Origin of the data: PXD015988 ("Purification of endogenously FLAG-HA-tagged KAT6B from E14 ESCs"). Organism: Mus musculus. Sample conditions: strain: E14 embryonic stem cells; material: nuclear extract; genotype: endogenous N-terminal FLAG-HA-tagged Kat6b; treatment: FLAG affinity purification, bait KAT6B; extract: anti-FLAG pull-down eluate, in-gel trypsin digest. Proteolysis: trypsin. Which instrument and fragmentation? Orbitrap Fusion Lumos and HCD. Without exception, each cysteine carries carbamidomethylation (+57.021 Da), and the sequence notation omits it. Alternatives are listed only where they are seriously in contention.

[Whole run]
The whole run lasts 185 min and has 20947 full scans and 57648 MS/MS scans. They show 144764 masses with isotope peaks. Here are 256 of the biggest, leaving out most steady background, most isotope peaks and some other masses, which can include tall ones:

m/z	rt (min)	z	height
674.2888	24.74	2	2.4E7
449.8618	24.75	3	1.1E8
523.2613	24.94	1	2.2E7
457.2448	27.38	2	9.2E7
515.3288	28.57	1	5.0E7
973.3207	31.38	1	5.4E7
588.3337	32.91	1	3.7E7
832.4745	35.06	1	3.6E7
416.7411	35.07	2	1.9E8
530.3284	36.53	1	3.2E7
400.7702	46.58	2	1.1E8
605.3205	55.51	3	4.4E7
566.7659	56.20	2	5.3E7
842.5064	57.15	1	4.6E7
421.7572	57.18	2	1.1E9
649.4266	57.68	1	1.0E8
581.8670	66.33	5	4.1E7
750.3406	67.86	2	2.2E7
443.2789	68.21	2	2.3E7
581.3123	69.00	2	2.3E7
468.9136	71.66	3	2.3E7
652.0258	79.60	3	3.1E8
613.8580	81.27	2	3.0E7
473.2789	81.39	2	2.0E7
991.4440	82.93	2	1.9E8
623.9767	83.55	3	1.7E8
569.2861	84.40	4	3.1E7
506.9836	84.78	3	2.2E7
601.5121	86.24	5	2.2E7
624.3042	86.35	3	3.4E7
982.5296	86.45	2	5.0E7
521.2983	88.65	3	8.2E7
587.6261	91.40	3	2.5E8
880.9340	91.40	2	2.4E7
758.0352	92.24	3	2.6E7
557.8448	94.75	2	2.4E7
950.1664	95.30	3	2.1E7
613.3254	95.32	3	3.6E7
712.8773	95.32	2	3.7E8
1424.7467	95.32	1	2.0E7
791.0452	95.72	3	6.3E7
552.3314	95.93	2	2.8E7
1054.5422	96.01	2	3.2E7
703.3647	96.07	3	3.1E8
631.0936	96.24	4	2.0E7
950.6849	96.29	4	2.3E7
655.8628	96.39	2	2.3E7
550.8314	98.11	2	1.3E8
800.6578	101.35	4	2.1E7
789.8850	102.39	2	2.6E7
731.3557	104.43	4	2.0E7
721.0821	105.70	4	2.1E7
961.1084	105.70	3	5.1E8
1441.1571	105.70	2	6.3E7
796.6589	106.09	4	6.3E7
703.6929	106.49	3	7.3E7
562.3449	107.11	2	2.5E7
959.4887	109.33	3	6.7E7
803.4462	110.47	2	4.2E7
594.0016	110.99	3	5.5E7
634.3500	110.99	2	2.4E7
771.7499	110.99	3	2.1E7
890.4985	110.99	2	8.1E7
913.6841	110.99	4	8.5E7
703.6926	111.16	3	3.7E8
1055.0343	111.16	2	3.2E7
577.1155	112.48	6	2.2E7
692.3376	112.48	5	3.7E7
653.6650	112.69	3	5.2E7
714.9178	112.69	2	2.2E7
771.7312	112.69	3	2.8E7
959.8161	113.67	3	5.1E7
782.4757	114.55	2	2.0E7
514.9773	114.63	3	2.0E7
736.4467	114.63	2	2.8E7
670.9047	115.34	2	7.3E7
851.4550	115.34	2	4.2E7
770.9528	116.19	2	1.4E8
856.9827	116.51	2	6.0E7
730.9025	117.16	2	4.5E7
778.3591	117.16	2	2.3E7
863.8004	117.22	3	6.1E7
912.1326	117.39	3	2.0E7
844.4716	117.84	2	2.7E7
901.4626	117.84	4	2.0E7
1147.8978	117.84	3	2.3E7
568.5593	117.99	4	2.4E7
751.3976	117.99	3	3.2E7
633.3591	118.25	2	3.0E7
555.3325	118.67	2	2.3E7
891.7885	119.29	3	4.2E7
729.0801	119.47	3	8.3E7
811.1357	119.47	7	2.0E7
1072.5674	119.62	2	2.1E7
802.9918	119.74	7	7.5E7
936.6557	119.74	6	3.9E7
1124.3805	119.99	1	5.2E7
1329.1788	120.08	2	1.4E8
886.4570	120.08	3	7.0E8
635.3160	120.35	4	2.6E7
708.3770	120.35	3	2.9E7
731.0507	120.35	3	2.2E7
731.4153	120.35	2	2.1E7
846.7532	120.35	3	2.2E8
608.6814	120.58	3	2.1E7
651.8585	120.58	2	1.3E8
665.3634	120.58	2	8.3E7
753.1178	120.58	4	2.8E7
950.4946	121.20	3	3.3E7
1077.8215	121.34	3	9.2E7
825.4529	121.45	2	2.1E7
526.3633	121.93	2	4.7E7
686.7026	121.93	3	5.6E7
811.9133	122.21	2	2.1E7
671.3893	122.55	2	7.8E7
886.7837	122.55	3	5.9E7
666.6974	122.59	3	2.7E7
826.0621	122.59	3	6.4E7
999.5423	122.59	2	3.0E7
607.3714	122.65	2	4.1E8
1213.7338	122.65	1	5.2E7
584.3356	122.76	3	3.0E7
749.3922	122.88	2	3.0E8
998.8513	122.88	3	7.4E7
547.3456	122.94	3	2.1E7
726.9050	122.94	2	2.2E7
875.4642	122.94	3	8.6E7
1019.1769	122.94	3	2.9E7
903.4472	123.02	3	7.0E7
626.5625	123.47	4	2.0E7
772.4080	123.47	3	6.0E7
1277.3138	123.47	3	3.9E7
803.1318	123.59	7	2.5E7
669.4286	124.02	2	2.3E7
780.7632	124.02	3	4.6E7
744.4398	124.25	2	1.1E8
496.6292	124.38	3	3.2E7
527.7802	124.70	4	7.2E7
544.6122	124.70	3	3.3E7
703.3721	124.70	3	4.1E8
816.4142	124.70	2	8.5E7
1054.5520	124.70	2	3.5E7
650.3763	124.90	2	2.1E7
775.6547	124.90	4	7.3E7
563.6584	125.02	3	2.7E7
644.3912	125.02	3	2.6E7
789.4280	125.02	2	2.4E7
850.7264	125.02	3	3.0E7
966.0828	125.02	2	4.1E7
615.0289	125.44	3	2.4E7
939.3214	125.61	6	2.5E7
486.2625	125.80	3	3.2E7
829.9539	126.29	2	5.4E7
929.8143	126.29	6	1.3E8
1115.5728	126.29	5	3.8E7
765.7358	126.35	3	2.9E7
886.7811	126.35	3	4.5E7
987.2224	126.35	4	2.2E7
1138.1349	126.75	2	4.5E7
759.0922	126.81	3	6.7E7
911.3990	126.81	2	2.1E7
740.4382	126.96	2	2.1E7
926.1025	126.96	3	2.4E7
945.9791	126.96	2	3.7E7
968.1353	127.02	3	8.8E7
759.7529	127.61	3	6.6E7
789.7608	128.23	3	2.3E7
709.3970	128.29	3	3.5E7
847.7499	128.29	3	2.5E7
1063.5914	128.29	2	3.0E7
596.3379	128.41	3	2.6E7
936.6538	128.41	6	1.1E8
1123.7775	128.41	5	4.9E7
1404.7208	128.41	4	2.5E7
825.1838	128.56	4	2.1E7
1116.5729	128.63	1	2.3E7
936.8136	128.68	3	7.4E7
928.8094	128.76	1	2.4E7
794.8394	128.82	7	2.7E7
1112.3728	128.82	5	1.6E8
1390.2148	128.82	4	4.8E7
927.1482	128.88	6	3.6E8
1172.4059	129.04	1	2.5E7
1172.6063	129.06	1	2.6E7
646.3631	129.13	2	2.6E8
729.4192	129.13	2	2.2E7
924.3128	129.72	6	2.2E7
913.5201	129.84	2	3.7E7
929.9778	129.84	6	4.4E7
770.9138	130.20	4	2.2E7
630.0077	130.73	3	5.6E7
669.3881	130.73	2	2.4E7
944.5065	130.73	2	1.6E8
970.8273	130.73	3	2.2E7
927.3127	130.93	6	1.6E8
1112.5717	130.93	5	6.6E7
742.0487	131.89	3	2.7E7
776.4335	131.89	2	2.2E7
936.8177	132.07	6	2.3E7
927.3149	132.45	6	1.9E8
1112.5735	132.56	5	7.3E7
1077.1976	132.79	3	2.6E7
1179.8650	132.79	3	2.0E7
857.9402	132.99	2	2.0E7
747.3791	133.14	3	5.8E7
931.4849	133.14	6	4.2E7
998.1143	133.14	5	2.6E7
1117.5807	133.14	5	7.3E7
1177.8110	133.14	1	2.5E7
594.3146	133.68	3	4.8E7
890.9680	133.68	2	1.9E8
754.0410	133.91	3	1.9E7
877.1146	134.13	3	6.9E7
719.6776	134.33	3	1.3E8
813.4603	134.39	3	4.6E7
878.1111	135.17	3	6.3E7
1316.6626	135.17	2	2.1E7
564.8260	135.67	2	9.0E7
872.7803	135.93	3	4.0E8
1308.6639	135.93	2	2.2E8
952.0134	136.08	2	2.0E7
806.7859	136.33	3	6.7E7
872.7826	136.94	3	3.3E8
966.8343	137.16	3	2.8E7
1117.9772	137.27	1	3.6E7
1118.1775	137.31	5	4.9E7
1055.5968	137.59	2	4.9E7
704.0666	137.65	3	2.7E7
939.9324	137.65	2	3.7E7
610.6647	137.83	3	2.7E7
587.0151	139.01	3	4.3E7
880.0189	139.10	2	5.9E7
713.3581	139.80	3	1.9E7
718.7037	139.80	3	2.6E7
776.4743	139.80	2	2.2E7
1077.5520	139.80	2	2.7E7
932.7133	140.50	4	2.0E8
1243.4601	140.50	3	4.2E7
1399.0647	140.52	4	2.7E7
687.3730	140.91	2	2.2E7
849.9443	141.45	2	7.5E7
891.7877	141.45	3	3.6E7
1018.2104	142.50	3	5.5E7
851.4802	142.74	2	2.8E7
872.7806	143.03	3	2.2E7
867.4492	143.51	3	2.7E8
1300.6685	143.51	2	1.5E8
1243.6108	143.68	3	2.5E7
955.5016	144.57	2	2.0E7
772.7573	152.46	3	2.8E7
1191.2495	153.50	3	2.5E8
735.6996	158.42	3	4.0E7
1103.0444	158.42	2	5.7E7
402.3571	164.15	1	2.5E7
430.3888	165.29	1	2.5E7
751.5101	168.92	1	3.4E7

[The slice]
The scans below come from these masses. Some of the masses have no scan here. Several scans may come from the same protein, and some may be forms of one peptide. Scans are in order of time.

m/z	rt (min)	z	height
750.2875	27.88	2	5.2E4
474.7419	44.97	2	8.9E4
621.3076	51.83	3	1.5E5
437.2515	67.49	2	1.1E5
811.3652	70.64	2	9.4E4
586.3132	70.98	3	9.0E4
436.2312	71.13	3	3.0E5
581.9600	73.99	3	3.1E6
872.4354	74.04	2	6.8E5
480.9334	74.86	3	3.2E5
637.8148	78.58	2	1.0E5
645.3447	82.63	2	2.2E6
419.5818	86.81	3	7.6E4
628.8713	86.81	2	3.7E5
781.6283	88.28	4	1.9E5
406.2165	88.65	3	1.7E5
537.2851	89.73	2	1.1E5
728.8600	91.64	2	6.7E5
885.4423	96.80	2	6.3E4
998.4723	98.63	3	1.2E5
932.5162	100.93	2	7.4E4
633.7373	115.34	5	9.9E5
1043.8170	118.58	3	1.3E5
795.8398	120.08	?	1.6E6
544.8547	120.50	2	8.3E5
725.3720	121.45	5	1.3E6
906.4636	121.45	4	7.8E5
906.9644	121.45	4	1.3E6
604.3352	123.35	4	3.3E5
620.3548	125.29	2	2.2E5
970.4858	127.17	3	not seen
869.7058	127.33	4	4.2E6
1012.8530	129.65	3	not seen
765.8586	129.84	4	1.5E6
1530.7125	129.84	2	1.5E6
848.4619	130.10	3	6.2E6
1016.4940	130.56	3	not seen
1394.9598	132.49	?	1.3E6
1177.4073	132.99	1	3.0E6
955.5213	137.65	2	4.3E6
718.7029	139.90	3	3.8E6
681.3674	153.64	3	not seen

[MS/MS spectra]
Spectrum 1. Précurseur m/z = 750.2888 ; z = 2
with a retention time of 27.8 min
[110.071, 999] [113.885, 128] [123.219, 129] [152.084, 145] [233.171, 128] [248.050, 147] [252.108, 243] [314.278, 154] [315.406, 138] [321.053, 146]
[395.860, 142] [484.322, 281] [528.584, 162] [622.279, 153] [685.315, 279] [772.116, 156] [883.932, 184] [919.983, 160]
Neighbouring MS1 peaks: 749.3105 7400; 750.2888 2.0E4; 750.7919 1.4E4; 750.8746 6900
Explained peaks: no assignments
Interpretation: none found

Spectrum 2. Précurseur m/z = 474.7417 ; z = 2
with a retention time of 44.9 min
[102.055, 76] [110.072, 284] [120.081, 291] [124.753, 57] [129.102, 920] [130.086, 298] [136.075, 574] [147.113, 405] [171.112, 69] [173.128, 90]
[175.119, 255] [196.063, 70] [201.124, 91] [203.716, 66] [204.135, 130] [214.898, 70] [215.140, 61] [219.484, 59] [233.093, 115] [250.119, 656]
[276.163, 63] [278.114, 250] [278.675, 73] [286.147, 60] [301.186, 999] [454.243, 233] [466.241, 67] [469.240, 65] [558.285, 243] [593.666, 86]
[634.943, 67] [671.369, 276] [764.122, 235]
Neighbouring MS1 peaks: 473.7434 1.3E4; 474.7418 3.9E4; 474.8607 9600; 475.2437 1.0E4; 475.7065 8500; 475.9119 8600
Explained peaks:
y1: 147.11
y2: 204.14
y3: 301.19
y5: 558.29
y6: 671.37
b2: 278.11
y1-H2O: 129.10
y1-NH3: 130.09
a2: 250.12
E immonium: 102.06
Y immonium: 136.08
Interpretation: NYLEQPGK, 99%

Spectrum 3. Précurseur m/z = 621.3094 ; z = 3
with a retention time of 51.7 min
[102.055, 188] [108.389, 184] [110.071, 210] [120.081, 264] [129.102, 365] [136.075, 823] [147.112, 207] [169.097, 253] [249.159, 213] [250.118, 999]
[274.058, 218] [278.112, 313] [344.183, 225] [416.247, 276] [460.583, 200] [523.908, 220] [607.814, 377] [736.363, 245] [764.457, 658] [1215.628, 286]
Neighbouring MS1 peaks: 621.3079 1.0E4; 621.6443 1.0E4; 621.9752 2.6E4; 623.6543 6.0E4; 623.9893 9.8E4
Explained peaks:
y1: 147.11
y4: 416.25
y11^2+: 607.81
y13^2+: 736.36
b2: 278.11
y1-H2O: 129.10
a2: 250.12
int PA: 169.10
E immonium: 102.06
Y immonium: 136.08
Interpretation: NYLEQPGKECVQPATK, 90%

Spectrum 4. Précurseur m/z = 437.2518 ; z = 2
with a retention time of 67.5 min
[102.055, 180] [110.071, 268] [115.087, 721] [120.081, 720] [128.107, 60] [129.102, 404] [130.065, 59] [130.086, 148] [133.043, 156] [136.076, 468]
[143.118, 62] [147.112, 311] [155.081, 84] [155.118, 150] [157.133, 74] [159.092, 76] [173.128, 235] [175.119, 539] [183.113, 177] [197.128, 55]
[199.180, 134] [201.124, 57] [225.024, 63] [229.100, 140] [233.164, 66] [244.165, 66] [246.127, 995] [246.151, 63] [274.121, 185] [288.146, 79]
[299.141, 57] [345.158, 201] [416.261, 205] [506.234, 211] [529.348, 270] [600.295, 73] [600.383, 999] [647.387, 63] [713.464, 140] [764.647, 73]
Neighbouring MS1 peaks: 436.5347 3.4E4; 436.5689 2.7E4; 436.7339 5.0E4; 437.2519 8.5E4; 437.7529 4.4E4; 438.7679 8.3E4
Explained peaks:
y1: 175.12
y3: 416.26
y4: 529.35
y5: 600.38
y6: 713.46
b2: 274.12
b3: 345.16
a1: 133.04
a2: 246.13
Interpretation: CLALLQR, 99%

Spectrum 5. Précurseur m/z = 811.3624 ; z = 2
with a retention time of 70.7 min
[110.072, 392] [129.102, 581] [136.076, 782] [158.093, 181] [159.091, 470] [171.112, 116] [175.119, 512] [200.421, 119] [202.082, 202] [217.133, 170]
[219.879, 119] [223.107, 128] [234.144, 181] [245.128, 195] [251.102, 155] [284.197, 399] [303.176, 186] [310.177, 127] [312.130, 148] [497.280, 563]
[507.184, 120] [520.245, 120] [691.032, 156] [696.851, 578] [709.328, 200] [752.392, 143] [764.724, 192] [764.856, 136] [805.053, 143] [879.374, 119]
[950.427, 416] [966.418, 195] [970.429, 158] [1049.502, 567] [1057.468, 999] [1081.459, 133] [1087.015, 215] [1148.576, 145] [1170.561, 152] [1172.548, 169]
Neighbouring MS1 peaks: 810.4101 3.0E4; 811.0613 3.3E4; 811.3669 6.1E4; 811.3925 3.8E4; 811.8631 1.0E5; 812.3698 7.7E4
Explained peaks:
y1: 175.12
y2: 303.18
y5: 709.33
y7: 970.43
y8: 1057.47
y9: 1170.56
b2: 251.10
y1-NH3: 158.09
a2: 223.11
Y immonium: 136.08
Interpretation: YSSNLSNFNYEQR, 99%

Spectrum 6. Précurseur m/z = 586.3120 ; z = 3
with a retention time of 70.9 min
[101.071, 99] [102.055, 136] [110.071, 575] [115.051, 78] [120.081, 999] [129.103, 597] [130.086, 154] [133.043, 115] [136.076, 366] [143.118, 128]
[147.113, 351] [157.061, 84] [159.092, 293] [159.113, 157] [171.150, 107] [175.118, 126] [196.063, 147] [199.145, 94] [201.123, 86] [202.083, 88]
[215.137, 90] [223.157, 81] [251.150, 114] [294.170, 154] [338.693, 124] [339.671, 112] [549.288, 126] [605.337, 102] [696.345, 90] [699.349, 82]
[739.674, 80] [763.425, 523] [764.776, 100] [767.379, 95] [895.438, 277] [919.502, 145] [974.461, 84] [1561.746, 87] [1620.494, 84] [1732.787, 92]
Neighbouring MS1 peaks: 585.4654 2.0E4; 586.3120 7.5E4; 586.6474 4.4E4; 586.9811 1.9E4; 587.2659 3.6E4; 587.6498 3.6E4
Explained peaks:
y1: 147.11
y5: 549.29
y7: 763.43
y9: 919.50
b2: 251.15
b6: 696.35
b7: 767.38
b9: 895.44
y1-H2O: 129.10
y1-NH3: 130.09
b6-H2O^2+: 339.67
a2: 223.16
E immonium: 102.06
H immonium: 110.07
C(cam) immonium: 133.04
Interpretation: HIVVSCAAGVTISSVEK, 99%

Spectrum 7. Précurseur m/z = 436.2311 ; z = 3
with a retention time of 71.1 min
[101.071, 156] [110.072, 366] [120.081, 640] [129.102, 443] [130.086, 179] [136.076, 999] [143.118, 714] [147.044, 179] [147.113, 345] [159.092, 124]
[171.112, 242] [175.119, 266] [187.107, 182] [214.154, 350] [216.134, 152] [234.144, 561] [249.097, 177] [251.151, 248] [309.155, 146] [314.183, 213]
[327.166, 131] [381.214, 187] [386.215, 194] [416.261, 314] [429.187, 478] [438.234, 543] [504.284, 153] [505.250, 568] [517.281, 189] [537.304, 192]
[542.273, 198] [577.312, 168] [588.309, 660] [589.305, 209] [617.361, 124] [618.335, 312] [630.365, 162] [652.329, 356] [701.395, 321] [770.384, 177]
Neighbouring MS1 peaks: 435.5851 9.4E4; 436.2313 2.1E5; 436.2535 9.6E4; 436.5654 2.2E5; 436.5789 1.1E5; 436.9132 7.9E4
Explained peaks:
y1: 147.11
y2: 234.14
y3: 381.21
y4: 438.23
y5: 537.30
y6: 652.33
b3: 429.19
b4: 542.27
b6: 770.38
y1-H2O: 129.10
y1-NH3: 130.09
y2-H2O: 216.13
int HL: 251.15
Q immonium: 101.07
H immonium: 110.07
F immonium: 120.08
Y immonium: 136.08
Interpretation: YQHLIDVGFSK, 99%

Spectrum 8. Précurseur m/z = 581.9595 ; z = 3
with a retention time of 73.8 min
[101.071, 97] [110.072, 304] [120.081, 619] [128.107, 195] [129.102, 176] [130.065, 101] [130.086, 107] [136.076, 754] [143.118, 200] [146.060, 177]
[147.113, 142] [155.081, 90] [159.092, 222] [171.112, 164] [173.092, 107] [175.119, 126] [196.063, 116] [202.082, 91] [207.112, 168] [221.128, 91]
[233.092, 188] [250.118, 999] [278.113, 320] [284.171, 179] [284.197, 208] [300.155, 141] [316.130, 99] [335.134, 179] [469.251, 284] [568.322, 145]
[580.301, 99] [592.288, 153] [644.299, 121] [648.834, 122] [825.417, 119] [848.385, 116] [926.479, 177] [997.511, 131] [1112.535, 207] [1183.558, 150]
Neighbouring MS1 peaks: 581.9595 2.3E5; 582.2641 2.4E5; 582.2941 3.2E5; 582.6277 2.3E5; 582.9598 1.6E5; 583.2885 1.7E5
Explained peaks:
y1: 147.11
y2: 284.17
y4: 469.25
y5: 568.32
y7: 825.42
y8: 926.48
y9: 997.51
y10: 1112.54
y11: 1183.56
y11^2+: 592.29
y12^2+: 648.83
b2: 278.11
b3: 335.13
y1-H2O: 129.10
y1-NH3: 130.09
a2: 250.12
int GI-CO: 143.12
int AT-H2O: 155.08
int GI: 171.11
int AT: 173.09
int GIL: 284.20
int LAD: 300.16
Q immonium: 101.07
H immonium: 110.07
Y immonium: 136.08
Interpretation: NYGILADATEQVGQHK, 99%

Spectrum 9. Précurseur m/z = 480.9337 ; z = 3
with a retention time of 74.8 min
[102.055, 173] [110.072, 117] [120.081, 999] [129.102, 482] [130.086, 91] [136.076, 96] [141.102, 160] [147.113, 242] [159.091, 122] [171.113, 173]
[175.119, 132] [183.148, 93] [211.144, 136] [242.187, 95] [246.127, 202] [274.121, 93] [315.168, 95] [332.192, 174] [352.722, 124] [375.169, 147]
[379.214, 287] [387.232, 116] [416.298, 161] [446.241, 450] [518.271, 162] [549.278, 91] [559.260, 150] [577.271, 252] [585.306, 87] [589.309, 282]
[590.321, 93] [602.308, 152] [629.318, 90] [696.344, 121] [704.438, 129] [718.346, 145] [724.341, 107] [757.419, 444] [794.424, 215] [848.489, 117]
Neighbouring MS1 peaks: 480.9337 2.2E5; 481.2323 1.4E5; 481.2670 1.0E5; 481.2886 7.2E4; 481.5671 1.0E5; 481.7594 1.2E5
Explained peaks:
y1: 147.11
y3: 416.30
y6: 757.42
y6^2+: 379.21
b2: 274.12
b3: 375.17
b5: 585.31
y1-H2O: 129.10
y1-NH3: 130.09
a2: 246.13
E immonium: 102.06
Interpretation: CLTPLVPEDLRK, 99%

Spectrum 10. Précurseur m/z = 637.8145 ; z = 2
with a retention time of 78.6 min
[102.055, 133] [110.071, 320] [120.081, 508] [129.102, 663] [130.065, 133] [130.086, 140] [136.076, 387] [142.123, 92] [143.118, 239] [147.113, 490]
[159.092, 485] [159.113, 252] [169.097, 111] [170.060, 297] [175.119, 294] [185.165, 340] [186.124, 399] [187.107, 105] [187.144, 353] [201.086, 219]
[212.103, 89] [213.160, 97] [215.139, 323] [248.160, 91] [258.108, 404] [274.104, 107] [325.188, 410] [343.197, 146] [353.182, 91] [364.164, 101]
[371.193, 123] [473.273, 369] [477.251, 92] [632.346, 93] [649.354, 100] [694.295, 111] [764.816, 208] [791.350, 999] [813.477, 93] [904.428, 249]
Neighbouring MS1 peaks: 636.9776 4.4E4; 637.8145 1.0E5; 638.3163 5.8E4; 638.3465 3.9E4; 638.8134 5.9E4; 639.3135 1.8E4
Explained peaks:
y1: 147.11
y3: 364.16
y4: 477.25
y6: 694.30
y7: 791.35
y8: 904.43
b2: 201.09
b3: 258.11
b4: 371.19
y1-H2O: 129.10
y1-NH3: 130.09
y2-H2O: 186.12
y2-NH3: 187.11
b4-H2O: 353.18
a1: 102.06
a4: 343.20
Interpretation: EAGILPCGLCGK, 99%

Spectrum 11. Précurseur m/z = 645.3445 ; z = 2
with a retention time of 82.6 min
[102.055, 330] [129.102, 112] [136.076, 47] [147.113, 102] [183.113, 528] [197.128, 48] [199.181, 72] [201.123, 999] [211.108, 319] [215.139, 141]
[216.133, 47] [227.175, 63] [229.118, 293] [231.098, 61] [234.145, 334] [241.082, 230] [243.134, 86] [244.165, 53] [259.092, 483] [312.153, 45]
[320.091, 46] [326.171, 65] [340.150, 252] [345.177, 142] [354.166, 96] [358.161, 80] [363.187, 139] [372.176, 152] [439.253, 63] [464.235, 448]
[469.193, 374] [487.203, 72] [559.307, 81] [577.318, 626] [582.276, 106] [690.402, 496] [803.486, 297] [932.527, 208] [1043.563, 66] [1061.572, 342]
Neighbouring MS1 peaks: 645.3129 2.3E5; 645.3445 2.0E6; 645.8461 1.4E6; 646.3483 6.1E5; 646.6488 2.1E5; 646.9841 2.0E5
Explained peaks:
y1: 147.11
y2: 234.15
y3: 363.19
y4: 464.24
y5: 577.32
y6: 690.40
y7: 803.49
y8: 932.53
y9: 1061.57
b2: 229.12
b3: 358.16
b4: 487.20
y1-H2O: 129.10
y2-H2O: 216.13
y3-H2O: 345.18
y5-H2O: 559.31
y9-H2O: 1043.56
b2-H2O: 211.11
b3-H2O: 340.15
b4-H2O: 469.19
b5-H2O: 582.28
a1: 102.06
a2: 201.12
int LT-H2O: 197.13
int LI-CO: 199.18
int LT: 215.14
int LI: 227.18
int TE: 231.10
int EE-H2O: 241.08
int EL: 243.13
int EE: 259.09
int EEL-H2O: 354.17
int EEL: 372.18
Interpretation: EVEELILTESK, 99%

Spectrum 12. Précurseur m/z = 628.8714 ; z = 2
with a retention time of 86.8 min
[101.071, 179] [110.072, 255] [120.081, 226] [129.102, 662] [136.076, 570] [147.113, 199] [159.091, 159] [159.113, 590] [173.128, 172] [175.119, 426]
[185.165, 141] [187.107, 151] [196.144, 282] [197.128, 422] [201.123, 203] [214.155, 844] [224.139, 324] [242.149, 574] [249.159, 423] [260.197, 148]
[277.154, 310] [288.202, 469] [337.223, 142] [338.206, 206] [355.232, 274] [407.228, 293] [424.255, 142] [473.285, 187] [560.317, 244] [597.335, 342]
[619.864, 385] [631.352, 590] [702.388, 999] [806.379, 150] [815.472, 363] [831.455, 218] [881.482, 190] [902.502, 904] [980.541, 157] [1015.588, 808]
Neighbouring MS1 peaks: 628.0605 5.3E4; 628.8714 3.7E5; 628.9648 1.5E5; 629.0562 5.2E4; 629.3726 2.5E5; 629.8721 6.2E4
Explained peaks:
y1: 175.12
y4: 473.29
y5: 560.32
y6: 631.35
y7: 702.39
y8: 815.47
y9: 902.50
y10: 1015.59
b2: 242.15
b3: 355.23
b2-H2O: 224.14
b3-H2O: 337.22
b3-NH3: 338.21
b4-H2O: 424.26
a1: 101.07
a2: 214.16
precursor-H2O^2+: 619.86
int LS-CO: 173.13
int LS: 201.12
Interpretation: QLLSLAASGLQR, 99%

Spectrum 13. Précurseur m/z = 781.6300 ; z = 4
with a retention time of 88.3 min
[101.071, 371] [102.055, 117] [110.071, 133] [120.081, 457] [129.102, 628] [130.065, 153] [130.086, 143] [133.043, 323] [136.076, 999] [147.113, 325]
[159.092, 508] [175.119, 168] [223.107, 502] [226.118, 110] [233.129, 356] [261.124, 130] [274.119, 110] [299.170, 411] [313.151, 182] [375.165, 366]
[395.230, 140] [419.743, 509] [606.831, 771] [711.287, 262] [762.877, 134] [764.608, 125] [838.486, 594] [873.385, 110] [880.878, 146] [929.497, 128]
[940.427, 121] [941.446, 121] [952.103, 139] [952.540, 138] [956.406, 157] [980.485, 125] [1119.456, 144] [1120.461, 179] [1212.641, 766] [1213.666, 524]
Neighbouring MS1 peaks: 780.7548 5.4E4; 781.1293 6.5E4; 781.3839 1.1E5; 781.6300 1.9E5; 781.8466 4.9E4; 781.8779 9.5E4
Explained peaks:
y1: 147.11
y7: 838.49
y7^2+: 419.74
y8: 952.54
y10: 1212.64
y10^2+: 606.83
b3: 299.17
y1-H2O: 129.10
y1-NH3: 130.09
b4-NH3: 395.23
a1: 101.07
int PQ: 226.12
int PY-CO: 233.13
int PY: 261.12
int PYN: 375.17
H immonium: 110.07
C(cam) immonium: 133.04
Y immonium: 136.08
Interpretation: QGLLYAYHDGACCSLSIPYNPQNPVRK picked at isotope +2, 60%

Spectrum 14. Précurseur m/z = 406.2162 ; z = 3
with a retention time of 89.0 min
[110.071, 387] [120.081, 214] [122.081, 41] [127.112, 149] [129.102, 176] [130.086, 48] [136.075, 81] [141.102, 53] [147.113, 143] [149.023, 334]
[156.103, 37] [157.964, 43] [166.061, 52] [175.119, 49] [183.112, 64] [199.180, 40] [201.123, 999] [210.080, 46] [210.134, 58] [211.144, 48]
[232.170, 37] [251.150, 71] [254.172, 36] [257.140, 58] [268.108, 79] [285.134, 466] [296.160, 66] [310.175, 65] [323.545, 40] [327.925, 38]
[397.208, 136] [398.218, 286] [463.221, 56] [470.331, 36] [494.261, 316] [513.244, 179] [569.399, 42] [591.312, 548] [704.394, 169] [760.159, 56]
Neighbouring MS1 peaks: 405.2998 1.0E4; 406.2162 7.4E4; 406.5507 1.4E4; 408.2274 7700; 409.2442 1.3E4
Explained peaks:
y1: 147.11
y2: 310.18
y3: 397.21
y4: 494.26
y5: 591.31
y5^2+: 296.16
y6: 704.39
b4: 513.24
y1-H2O: 129.10
y1-NH3: 130.09
a2: 201.12
int IP: 211.14
int HI: 251.15
int FH-CO: 257.14
int FH: 285.13
int LFH: 398.22
H immonium: 110.07
F immonium: 120.08
Y immonium: 136.08
Interpretation: DLFHIPPSYK, 99%

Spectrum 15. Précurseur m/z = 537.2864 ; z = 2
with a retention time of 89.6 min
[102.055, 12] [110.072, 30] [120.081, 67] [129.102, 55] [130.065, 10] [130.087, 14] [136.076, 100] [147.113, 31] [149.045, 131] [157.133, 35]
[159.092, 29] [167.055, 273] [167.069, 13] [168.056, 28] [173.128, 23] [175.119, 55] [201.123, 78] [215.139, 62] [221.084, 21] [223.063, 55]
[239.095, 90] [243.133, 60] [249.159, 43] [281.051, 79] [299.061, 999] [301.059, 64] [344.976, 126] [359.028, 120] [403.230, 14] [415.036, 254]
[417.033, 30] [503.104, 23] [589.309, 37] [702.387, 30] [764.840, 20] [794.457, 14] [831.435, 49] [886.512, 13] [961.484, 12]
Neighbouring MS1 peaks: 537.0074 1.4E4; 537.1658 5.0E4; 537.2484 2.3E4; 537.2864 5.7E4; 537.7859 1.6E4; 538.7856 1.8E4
Explained peaks:
y1: 175.12
y3: 403.23
y4: 589.31
y5: 702.39
y6: 831.44
b2: 243.13
a2: 215.14
E immonium: 102.06
W immonium: 159.09
Interpretation: LEELWLDR, 90%

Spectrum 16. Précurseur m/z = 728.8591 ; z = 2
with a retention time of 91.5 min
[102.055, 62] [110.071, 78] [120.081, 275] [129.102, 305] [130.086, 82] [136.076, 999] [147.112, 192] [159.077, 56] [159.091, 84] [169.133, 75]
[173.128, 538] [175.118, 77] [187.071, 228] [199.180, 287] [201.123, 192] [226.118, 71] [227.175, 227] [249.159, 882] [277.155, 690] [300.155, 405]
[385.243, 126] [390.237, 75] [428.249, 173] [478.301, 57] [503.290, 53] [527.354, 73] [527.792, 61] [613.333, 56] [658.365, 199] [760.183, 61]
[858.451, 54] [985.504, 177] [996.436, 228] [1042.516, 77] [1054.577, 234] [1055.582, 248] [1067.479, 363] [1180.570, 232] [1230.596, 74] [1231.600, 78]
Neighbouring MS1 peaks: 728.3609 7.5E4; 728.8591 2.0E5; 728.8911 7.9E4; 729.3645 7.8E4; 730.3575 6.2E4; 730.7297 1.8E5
Explained peaks:
y1: 147.11
y4: 478.30
y8: 996.44
y9: 1067.48
y10: 1180.57
b2: 277.16
b3: 390.24
y1-H2O: 129.10
y1-NH3: 130.09
a2: 249.16
int AD-CO: 159.08
int AD: 187.07
int LL-CO: 199.18
int LL: 227.18
int LAD: 300.16
E immonium: 102.06
F immonium: 120.08
Y immonium: 136.08
Interpretation: YLLADCNEAFIK, 90%

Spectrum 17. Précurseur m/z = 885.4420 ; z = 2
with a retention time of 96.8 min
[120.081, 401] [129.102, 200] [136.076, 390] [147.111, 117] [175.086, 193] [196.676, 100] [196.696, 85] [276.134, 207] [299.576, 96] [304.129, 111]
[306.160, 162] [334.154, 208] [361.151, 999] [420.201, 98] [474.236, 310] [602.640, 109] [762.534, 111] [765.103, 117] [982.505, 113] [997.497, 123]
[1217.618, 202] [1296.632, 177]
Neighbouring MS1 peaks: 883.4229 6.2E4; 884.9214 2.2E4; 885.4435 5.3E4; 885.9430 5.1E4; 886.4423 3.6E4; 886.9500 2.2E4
Explained peaks:
y1: 147.11
y9: 997.50
y12: 1296.63
b2: 304.13
b3: 361.15
b4: 474.24
y1-H2O: 129.10
a2: 276.13
Y immonium: 136.08
Interpretation: (+26)-NYGILADATEQVGQHK, 40%

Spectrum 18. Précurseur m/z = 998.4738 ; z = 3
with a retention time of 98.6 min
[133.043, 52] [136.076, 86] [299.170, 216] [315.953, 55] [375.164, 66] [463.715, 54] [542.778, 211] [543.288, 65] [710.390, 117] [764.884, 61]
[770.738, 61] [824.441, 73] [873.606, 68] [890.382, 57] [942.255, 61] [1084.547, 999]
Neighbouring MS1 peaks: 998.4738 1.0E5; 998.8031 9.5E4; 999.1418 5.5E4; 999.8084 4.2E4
Explained peaks:
y6: 710.39
y7: 824.44
y9: 1084.55
y9^2+: 542.78
b3: 299.17
int PYN: 375.16
C(cam) immonium: 133.04
Y immonium: 136.08
Interpretation: QGLLYAYHDGACCSLSIPYNPQNPVR, 60%

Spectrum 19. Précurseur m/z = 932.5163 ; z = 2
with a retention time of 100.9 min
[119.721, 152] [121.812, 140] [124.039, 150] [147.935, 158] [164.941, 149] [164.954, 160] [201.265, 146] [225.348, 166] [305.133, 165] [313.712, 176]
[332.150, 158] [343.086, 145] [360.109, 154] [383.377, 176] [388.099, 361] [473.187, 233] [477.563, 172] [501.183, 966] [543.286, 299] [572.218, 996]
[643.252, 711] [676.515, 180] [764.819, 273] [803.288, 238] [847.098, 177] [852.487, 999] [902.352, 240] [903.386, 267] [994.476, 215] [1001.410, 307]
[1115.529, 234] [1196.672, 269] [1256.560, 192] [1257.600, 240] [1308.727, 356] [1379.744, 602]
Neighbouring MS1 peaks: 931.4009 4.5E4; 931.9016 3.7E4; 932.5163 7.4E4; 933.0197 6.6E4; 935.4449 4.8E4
Explained peaks:
y5: 543.29
y8: 852.49
y13: 1308.73
y14: 1379.74
Interpretation: ATGAAIAGQASLPVLPGVDR, 60%

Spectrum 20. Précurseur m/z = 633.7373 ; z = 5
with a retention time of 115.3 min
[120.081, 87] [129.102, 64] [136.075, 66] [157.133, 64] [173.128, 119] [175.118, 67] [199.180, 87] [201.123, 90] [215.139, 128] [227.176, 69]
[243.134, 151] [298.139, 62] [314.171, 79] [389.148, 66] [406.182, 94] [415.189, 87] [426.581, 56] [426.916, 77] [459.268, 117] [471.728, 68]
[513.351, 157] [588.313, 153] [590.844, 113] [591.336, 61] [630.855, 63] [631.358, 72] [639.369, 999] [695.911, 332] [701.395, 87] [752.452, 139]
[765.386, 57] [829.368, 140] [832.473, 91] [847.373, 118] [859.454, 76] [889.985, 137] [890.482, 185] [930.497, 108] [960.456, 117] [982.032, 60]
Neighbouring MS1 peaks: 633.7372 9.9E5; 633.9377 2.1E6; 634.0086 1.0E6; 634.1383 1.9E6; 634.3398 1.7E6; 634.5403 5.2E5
Explained peaks: no assignments
Interpretation: no peptide assigned

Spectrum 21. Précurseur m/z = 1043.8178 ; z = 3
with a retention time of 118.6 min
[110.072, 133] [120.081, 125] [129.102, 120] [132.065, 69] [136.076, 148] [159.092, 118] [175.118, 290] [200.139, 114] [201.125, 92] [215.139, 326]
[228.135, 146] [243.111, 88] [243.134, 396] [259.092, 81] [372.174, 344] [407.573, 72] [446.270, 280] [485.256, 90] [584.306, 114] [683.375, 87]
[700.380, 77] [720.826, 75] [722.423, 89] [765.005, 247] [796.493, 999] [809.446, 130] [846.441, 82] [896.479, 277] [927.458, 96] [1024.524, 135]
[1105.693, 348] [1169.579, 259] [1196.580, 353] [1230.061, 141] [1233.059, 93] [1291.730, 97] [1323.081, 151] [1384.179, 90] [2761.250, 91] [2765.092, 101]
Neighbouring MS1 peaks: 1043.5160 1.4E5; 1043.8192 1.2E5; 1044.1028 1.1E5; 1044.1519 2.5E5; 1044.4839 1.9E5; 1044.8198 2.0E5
Explained peaks:
y1: 175.12
y4: 446.27
y6: 722.42
y7: 809.45
y8: 896.48
y9: 1024.52
y11: 1196.58
y21^2+: 1230.06
y22^2+: 1323.08
b2: 243.13
b3: 372.17
b4: 485.26
b9: 1169.58
y13-NH3^2+: 720.83
a2: 215.14
int EE: 259.09
F immonium: 120.08
Y immonium: 136.08
W immonium: 159.09
Interpretation: LEELWLDRNPMCDNFGDQSSYISAIR, 90%

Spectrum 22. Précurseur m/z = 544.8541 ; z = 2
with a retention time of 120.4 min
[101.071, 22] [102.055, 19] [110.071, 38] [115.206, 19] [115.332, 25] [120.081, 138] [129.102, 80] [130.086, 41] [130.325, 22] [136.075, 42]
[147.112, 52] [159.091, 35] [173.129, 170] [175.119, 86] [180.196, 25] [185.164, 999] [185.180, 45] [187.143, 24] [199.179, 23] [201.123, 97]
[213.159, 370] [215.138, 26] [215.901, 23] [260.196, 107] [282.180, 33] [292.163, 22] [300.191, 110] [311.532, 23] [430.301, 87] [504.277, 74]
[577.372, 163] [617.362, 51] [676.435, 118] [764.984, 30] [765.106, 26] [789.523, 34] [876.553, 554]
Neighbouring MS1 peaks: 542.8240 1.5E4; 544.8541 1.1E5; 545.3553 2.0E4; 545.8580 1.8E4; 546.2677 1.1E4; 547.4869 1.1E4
Explained peaks:
y1: 147.11
y2: 260.20
y4: 430.30
y5: 577.37
y6: 676.44
y7: 789.52
y8: 876.55
b2: 213.16
b3: 300.19
y1-H2O: 129.10
y1-NH3: 130.09
b3-H2O: 282.18
a2: 185.16
int SL-CO: 173.13
int SL: 201.12
F immonium: 120.08
Interpretation: LVSLVFGLLK, 99%

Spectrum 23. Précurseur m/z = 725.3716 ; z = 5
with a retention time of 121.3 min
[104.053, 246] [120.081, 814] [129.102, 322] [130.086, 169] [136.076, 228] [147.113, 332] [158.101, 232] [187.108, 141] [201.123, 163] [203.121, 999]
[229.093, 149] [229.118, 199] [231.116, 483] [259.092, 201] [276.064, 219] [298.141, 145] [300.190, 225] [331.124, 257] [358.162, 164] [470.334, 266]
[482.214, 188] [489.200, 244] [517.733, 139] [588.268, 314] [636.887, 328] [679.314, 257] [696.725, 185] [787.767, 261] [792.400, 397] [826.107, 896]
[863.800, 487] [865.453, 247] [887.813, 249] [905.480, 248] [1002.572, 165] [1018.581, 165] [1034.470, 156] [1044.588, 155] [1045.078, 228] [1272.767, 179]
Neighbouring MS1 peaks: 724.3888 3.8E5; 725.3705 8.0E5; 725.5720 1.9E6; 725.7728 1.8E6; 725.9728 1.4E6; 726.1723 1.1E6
Explained peaks:
y1: 147.11
y4: 470.33
y11: 1272.77
y11^2+: 636.89
y18^2+: 1044.59
y18^3+: 696.73
y20^3+: 787.77
y21^3+: 826.11
y22^3+: 863.80
b2: 231.12
b4: 489.20
b5: 588.27
y1-H2O: 129.10
y1-NH3: 130.09
a2: 203.12
int LS: 201.12
int NN: 229.09
int VE: 229.12
int EE: 259.09
int DC: 276.06
int VEE: 358.16
M immonium: 104.05
F immonium: 120.08
Interpretation: MVEEVFNNAIDCLSDEDKKLPQVEHVLPLLK, 90%

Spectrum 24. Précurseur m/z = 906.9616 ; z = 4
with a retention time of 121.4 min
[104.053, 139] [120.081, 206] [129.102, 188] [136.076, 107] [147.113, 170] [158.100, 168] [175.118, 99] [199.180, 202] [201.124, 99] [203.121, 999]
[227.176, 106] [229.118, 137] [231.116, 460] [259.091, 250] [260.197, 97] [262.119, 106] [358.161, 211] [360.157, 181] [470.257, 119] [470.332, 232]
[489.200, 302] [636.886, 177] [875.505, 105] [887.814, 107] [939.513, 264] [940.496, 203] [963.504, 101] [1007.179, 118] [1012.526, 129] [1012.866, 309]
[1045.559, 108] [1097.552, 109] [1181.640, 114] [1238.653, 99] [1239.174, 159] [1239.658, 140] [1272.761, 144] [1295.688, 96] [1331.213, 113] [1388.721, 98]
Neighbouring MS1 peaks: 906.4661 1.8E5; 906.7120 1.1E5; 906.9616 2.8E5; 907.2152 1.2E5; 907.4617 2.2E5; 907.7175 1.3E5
Explained peaks:
y1: 147.11
y2: 260.20
y4: 470.33
y11: 1272.76
y11^2+: 636.89
y21^2+: 1238.65
y26^3+: 1012.87
b2: 231.12
b3: 360.16
b4: 489.20
y1-H2O: 129.10
a2: 203.12
int LL-CO: 199.18
int LS: 201.12
int LL: 227.18
int VE: 229.12
int EE: 259.09
int FN: 262.12
int VEE: 358.16
M immonium: 104.05
F immonium: 120.08
Interpretation: MVEEVFNN(deam)AIDCLSDEDKKLPQVEHVLPLLK picked at isotope +1, 40% / MVEEVFN(deam)NAIDCLSDEDKKLPQVEHVLPLLK picked at isotope +1, 40% / MVEEVFNNAIDCLSDEDKKLPQVEHVLPLLK picked at isotope +2, 5%
Deamidation and a 13C precursor both add about 1 Da.

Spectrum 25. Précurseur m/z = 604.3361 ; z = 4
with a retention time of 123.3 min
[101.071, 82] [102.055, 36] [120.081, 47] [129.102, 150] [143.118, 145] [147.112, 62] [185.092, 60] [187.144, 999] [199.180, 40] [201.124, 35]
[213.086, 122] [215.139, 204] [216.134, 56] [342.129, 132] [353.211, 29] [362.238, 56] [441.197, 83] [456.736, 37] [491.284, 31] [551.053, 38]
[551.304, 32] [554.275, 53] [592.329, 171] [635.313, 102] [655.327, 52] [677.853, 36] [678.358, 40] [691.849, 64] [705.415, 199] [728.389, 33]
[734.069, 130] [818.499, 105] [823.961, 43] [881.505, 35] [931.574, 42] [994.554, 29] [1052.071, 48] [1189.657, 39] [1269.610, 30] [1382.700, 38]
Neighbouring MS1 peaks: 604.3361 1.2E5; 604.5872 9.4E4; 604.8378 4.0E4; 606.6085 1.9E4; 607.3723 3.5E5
Explained peaks:
y1: 147.11
y3: 362.24
y4: 491.28
y5: 592.33
y6: 705.42
y6^2+: 353.21
y7: 818.50
y8: 931.57
y10: 1189.66
y14^2+: 823.96
y17^2+: 994.55
y18^2+: 1052.07
y19^3+: 734.07
b2: 215.14
b6: 655.33
b12^2+: 677.85
y1-H2O: 129.10
a2: 187.14
int PD-CO: 185.09
int PD: 213.09
int SK: 216.13
int PDE: 342.13
int PDEV: 441.20
E immonium: 102.06
b12^2+ isotope: 678.36
Interpretation: TLPDEVLTKEVEELILTESKK, 99%

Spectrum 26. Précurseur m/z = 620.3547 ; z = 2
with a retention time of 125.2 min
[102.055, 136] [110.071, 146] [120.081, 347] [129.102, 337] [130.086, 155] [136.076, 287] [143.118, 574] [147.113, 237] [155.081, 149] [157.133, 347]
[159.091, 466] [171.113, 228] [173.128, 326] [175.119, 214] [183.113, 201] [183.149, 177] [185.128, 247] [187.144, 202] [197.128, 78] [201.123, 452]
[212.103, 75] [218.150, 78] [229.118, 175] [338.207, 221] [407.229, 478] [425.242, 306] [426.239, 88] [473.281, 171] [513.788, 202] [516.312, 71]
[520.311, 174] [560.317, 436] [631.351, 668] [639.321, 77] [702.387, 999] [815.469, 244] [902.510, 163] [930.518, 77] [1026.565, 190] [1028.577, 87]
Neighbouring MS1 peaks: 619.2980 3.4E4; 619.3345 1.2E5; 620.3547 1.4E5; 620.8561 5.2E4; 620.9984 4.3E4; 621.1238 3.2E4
Compared with scan 12, this peptide measures about 17.03 Da lighter. Shared peaks include scan 12's y1, y4, y5, y6, y7, y8 and y9. Moved by the same mass: that scan's b3 to 338.21.
Explained peaks:
y1: 175.12
y4: 473.28
y5: 560.32
y6: 631.35
y7: 702.39
y8: 815.47
y9: 902.51
b3: 338.21
b4: 425.24
b4-H2O: 407.23
b5-H2O: 520.31
a2: 197.13
int GL-CO: 143.12
int LA-CO: 157.13
int GL: 171.11
int LS-CO: 173.13
int LS-H2O: 183.11
int LA: 185.13
int LS: 201.12
Interpretation: (pyro)-QLLSLAASGLQR, 99%

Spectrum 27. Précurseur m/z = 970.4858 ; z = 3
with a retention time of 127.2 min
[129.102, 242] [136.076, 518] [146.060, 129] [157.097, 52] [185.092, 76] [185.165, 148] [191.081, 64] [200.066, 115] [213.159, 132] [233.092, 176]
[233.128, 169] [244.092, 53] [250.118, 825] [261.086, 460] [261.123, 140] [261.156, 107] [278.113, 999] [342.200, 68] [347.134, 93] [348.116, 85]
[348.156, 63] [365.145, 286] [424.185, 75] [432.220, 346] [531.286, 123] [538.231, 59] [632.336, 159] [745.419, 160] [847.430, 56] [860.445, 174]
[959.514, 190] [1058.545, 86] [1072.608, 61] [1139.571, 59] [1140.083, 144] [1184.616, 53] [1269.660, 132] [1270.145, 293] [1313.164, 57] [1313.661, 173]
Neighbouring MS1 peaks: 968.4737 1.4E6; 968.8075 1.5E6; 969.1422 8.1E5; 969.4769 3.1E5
Explained peaks:
y12: 1184.62
b2: 213.16
b3: 342.20
y1-H2O: 129.10
a2: 185.17
Interpretation: IVEFLQSFDEITAMTGDGVNDAPALKK, 60%

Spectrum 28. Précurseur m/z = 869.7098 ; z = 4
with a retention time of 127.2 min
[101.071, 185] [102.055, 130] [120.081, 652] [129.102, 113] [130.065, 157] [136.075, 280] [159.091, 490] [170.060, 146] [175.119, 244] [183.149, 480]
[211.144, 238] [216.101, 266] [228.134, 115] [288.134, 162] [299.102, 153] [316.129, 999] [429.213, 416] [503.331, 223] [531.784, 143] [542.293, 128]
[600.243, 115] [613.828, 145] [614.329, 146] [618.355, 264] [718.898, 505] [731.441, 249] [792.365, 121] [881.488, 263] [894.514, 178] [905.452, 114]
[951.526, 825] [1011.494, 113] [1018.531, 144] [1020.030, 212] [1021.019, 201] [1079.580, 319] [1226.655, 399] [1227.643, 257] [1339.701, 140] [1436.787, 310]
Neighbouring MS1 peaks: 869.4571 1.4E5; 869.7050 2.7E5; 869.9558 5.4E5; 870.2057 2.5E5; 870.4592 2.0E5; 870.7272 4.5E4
Explained peaks:
y1: 175.12
y4: 503.33
y5: 618.36
y6: 731.44
y7: 894.51
y8: 951.53
y9: 1079.58
y10: 1226.66
y10^2+: 613.83
y12: 1436.79
y12^2+: 718.90
b2: 316.13
b3: 429.21
b4: 542.29
b17^2+: 1020.03
y9-NH3^2+: 531.78
a2: 288.13
int PI-CO: 183.15
int PI: 211.14
int IN: 228.13
Q immonium: 101.07
E immonium: 102.06
F immonium: 120.08
Y immonium: 136.08
W immonium: 159.09
y10^2+ isotope: 614.33
Interpretation: WELLQQM(ox)NVGTRPINLEPIFQGYIDSLKR picked at isotope +1, 75% / WELLQQM(ox)N(deam)VGTRPINLEPIFQGYIDSLKR, 5% / WELLQQM(ox)NVGTRPIN(deam)LEPIFQGYIDSLKR, 5%

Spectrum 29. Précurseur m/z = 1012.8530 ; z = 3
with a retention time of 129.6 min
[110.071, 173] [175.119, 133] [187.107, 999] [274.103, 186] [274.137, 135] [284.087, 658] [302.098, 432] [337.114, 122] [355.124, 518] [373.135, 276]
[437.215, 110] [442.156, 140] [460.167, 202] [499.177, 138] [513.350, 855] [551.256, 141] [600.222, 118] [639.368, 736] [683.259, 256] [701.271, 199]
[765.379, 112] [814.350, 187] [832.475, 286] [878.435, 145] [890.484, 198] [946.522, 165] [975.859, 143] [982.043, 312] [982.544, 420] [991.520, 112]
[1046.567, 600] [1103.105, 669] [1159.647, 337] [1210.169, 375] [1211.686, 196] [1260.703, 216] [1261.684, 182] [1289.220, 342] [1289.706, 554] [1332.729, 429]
Explained peaks:
y1: 175.12
y4: 513.35
y11^2+: 639.37
y14^2+: 832.48
y16^2+: 946.52
y17^2+: 982.04
y18^2+: 1046.57
y19^2+: 1103.11
y20^2+: 1159.65
y21^2+: 1210.17
y22^2+: 1260.70
y24^2+: 1332.73
b3: 302.10
b4: 373.14
b5: 460.17
b3-H2O: 284.09
b4-H2O: 355.12
b5-H2O: 442.16
b6-H2O: 499.18
b7-H2O: 600.22
b8-H2O: 701.27
b9-H2O: 814.35
a3: 274.10
y17^2+ isotope: 982.54
Interpretation: (ac)-DGSASGTTLLEALDCILPPTRPTDKPLR, 90%

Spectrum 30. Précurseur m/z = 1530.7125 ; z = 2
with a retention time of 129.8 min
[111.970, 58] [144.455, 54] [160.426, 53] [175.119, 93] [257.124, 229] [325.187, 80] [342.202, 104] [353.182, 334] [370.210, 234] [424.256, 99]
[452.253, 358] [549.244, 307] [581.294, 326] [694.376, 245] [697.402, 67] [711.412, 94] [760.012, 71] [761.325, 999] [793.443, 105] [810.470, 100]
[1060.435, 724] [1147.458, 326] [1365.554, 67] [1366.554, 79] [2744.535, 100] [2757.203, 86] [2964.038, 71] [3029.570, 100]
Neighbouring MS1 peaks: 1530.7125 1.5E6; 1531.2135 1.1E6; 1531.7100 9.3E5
Explained peaks:
y1: 175.12
y4: 549.24
y6: 761.33
y9: 1060.44
y10: 1147.46
b2: 257.12
b3: 370.21
b6: 711.41
b7: 810.47
b3-NH3: 353.18
b4-NH3: 452.25
b5-NH3: 581.29
b6-NH3: 694.38
b7-NH3: 793.44
int LVE: 342.20
Interpretation: QQLVELVAEQADLEQAFSPSDPDCVDR picked at isotope +1, 85%

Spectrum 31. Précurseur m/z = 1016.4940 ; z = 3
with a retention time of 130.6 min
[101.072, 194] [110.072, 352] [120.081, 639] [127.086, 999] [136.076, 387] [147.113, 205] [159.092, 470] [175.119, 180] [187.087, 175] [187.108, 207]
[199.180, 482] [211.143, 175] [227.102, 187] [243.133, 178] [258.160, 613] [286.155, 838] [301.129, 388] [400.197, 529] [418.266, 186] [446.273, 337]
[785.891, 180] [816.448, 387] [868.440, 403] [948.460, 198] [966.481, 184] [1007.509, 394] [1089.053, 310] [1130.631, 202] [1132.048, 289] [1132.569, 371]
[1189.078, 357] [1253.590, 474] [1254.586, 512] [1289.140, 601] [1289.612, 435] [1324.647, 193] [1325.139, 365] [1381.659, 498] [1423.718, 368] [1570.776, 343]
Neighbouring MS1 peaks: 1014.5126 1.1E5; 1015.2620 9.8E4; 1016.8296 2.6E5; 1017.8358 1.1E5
Explained peaks:
y1: 175.12
y4: 446.27
y8: 816.45
y14: 1423.72
y15: 1570.78
y15^2+: 785.89
y21^2+: 1132.05
y22^2+: 1189.08
y23^2+: 1253.59
y24^2+: 1289.14
y25^2+: 1324.65
y26^2+: 1381.66
b2: 286.16
b3: 400.20
y18-H2O^2+: 948.46
a2: 258.16
int WN: 301.13
Q immonium: 101.07
H immonium: 110.07
F immonium: 120.08
Y immonium: 136.08
W immonium: 159.09
y25^2+ isotope: 1325.14
Interpretation: VWNAAENSYVETLFGHQDAVAALDALSR, 90%

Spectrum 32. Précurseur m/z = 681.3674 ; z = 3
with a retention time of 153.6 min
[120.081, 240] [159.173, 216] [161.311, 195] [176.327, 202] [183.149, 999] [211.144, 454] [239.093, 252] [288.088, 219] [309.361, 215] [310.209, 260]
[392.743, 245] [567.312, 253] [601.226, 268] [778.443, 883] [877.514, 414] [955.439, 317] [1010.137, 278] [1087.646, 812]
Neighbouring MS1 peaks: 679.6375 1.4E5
Explained peaks:
y7: 778.44
y8: 877.51
y10: 1087.65
b5: 567.31
int PL-CO: 183.15
int PL: 211.14
int PLV: 310.21
F immonium: 120.08
Interpretation: QLDPLCDIPLVGFINSLK, 60%

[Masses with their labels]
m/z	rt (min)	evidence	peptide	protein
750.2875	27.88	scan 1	unassigned	-
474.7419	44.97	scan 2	NYLEQPGK	Atp2a2
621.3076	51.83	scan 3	NYLEQPGKECVQPATK	Atp2a2
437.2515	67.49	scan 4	CLALLQR	Haus4
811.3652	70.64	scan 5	YSSNLSNFNYEQR	a variant or close relative of Api5
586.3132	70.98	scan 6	HIVVSCAAGVTISSVEK	Pycr2
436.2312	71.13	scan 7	YQHLIDVGFSK	Cdc23
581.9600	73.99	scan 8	NYGILADATEQVGQHK	Api5
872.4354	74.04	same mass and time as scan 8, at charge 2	NYGILADATEQVGQHK	Api5
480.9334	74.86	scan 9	CLTPLVPEDLRK	Rad21
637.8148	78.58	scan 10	EAGILPCGLCGK	Patz1
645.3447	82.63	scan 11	EVEELILTESK	Api5
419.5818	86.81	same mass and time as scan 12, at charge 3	QLLSLAASGLQR	Nup58
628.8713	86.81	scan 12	QLLSLAASGLQR	Nup58
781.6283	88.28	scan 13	QGLLYAYHDGACCSLSIPYNPQNPVRK picked at isotope +2 (uncertain)	Nxf1, if the peptide is right
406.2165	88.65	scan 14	DLFHIPPSYK	Api5
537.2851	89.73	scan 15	LEELWLDR	Nxf1
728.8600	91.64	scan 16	YLLADCNEAFIK	Rad21
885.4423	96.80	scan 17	(+26)-NYGILADATEQVGQHK (only a guess)	Api5, if the peptide is right
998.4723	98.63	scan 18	QGLLYAYHDGACCSLSIPYNPQNPVR (uncertain)	Nxf1, if the peptide is right
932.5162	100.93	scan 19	ATGAAIAGQASLPVLPGVDR (uncertain)	Patz1, if the peptide is right
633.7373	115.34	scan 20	unassigned	-
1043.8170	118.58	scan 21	LEELWLDRNPMCDNFGDQSSYISAIR	Nxf1
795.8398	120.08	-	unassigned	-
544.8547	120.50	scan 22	LVSLVFGLLK	Vps54
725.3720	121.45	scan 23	MVEEVFNNAIDCLSDEDKKLPQVEHVLPLLK	Mtrex
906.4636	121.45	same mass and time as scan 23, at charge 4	MVEEVFNNAIDCLSDEDKKLPQVEHVLPLLK	Mtrex
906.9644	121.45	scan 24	MVEEVFNN(deam)AIDCLSDEDKKLPQVEHVLPLLK picked at isotope +1 (uncertain)	Mtrex
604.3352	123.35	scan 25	TLPDEVLTKEVEELILTESKK	Api5
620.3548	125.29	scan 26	(pyro)-QLLSLAASGLQR	Nup58
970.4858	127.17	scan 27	IVEFLQSFDEITAMTGDGVNDAPALKK (uncertain)	Atp2a2, if the peptide is right
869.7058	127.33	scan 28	WELLQQM(ox)NVGTRPINLEPIFQGYIDSLKR picked at isotope +1 (modification uncertain)	KRT2 of Homo sapiens (or a close relative), a contaminant
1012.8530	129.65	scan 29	(ac)-DGSASGTTLLEALDCILPPTRPTDKPLR	Eef1a1
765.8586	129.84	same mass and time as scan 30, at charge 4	QQLVELVAEQADLEQAFSPSDPDCVDR picked at isotope +1	Api5
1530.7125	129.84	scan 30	QQLVELVAEQADLEQAFSPSDPDCVDR picked at isotope +1	Api5
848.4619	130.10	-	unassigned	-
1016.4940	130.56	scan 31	VWNAAENSYVETLFGHQDAVAALDALSR	Rrp9
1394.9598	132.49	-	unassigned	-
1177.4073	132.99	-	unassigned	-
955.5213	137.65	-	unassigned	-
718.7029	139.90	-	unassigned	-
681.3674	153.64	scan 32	QLDPLCDIPLVGFINSLK (uncertain)	Rrp9, if the peptide is right

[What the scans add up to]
- Scans 2 and 3: 2 peptides of Sarcoplasmic/endoplasmic reticulum calcium ATPase 2 (Atp2a2, O55143). These scans cover residues 989-1004 of its 1044 residues. Scan 27 may belong here too.
- Scans 5, 8, 11, 14, 25 and 30: 6 peptides of Apoptosis inhibitor 5 (Api5, O35841) or of its close relatives. Scan 17 may belong here too.
- Scans 9 and 16: 2 peptides of Double-strand-break repair protein rad21 homolog (Rad21, Q61550). These scans cover residues 73-84 and 392-403 of its 635 residues.
- Scans 15 and 21: 2 peptides of Nuclear RNA export factor 1 (Nxf1, Q99JX7). These scans cover residues 316-341 of its 618 residues. Scans 13 and 18 may belong here too.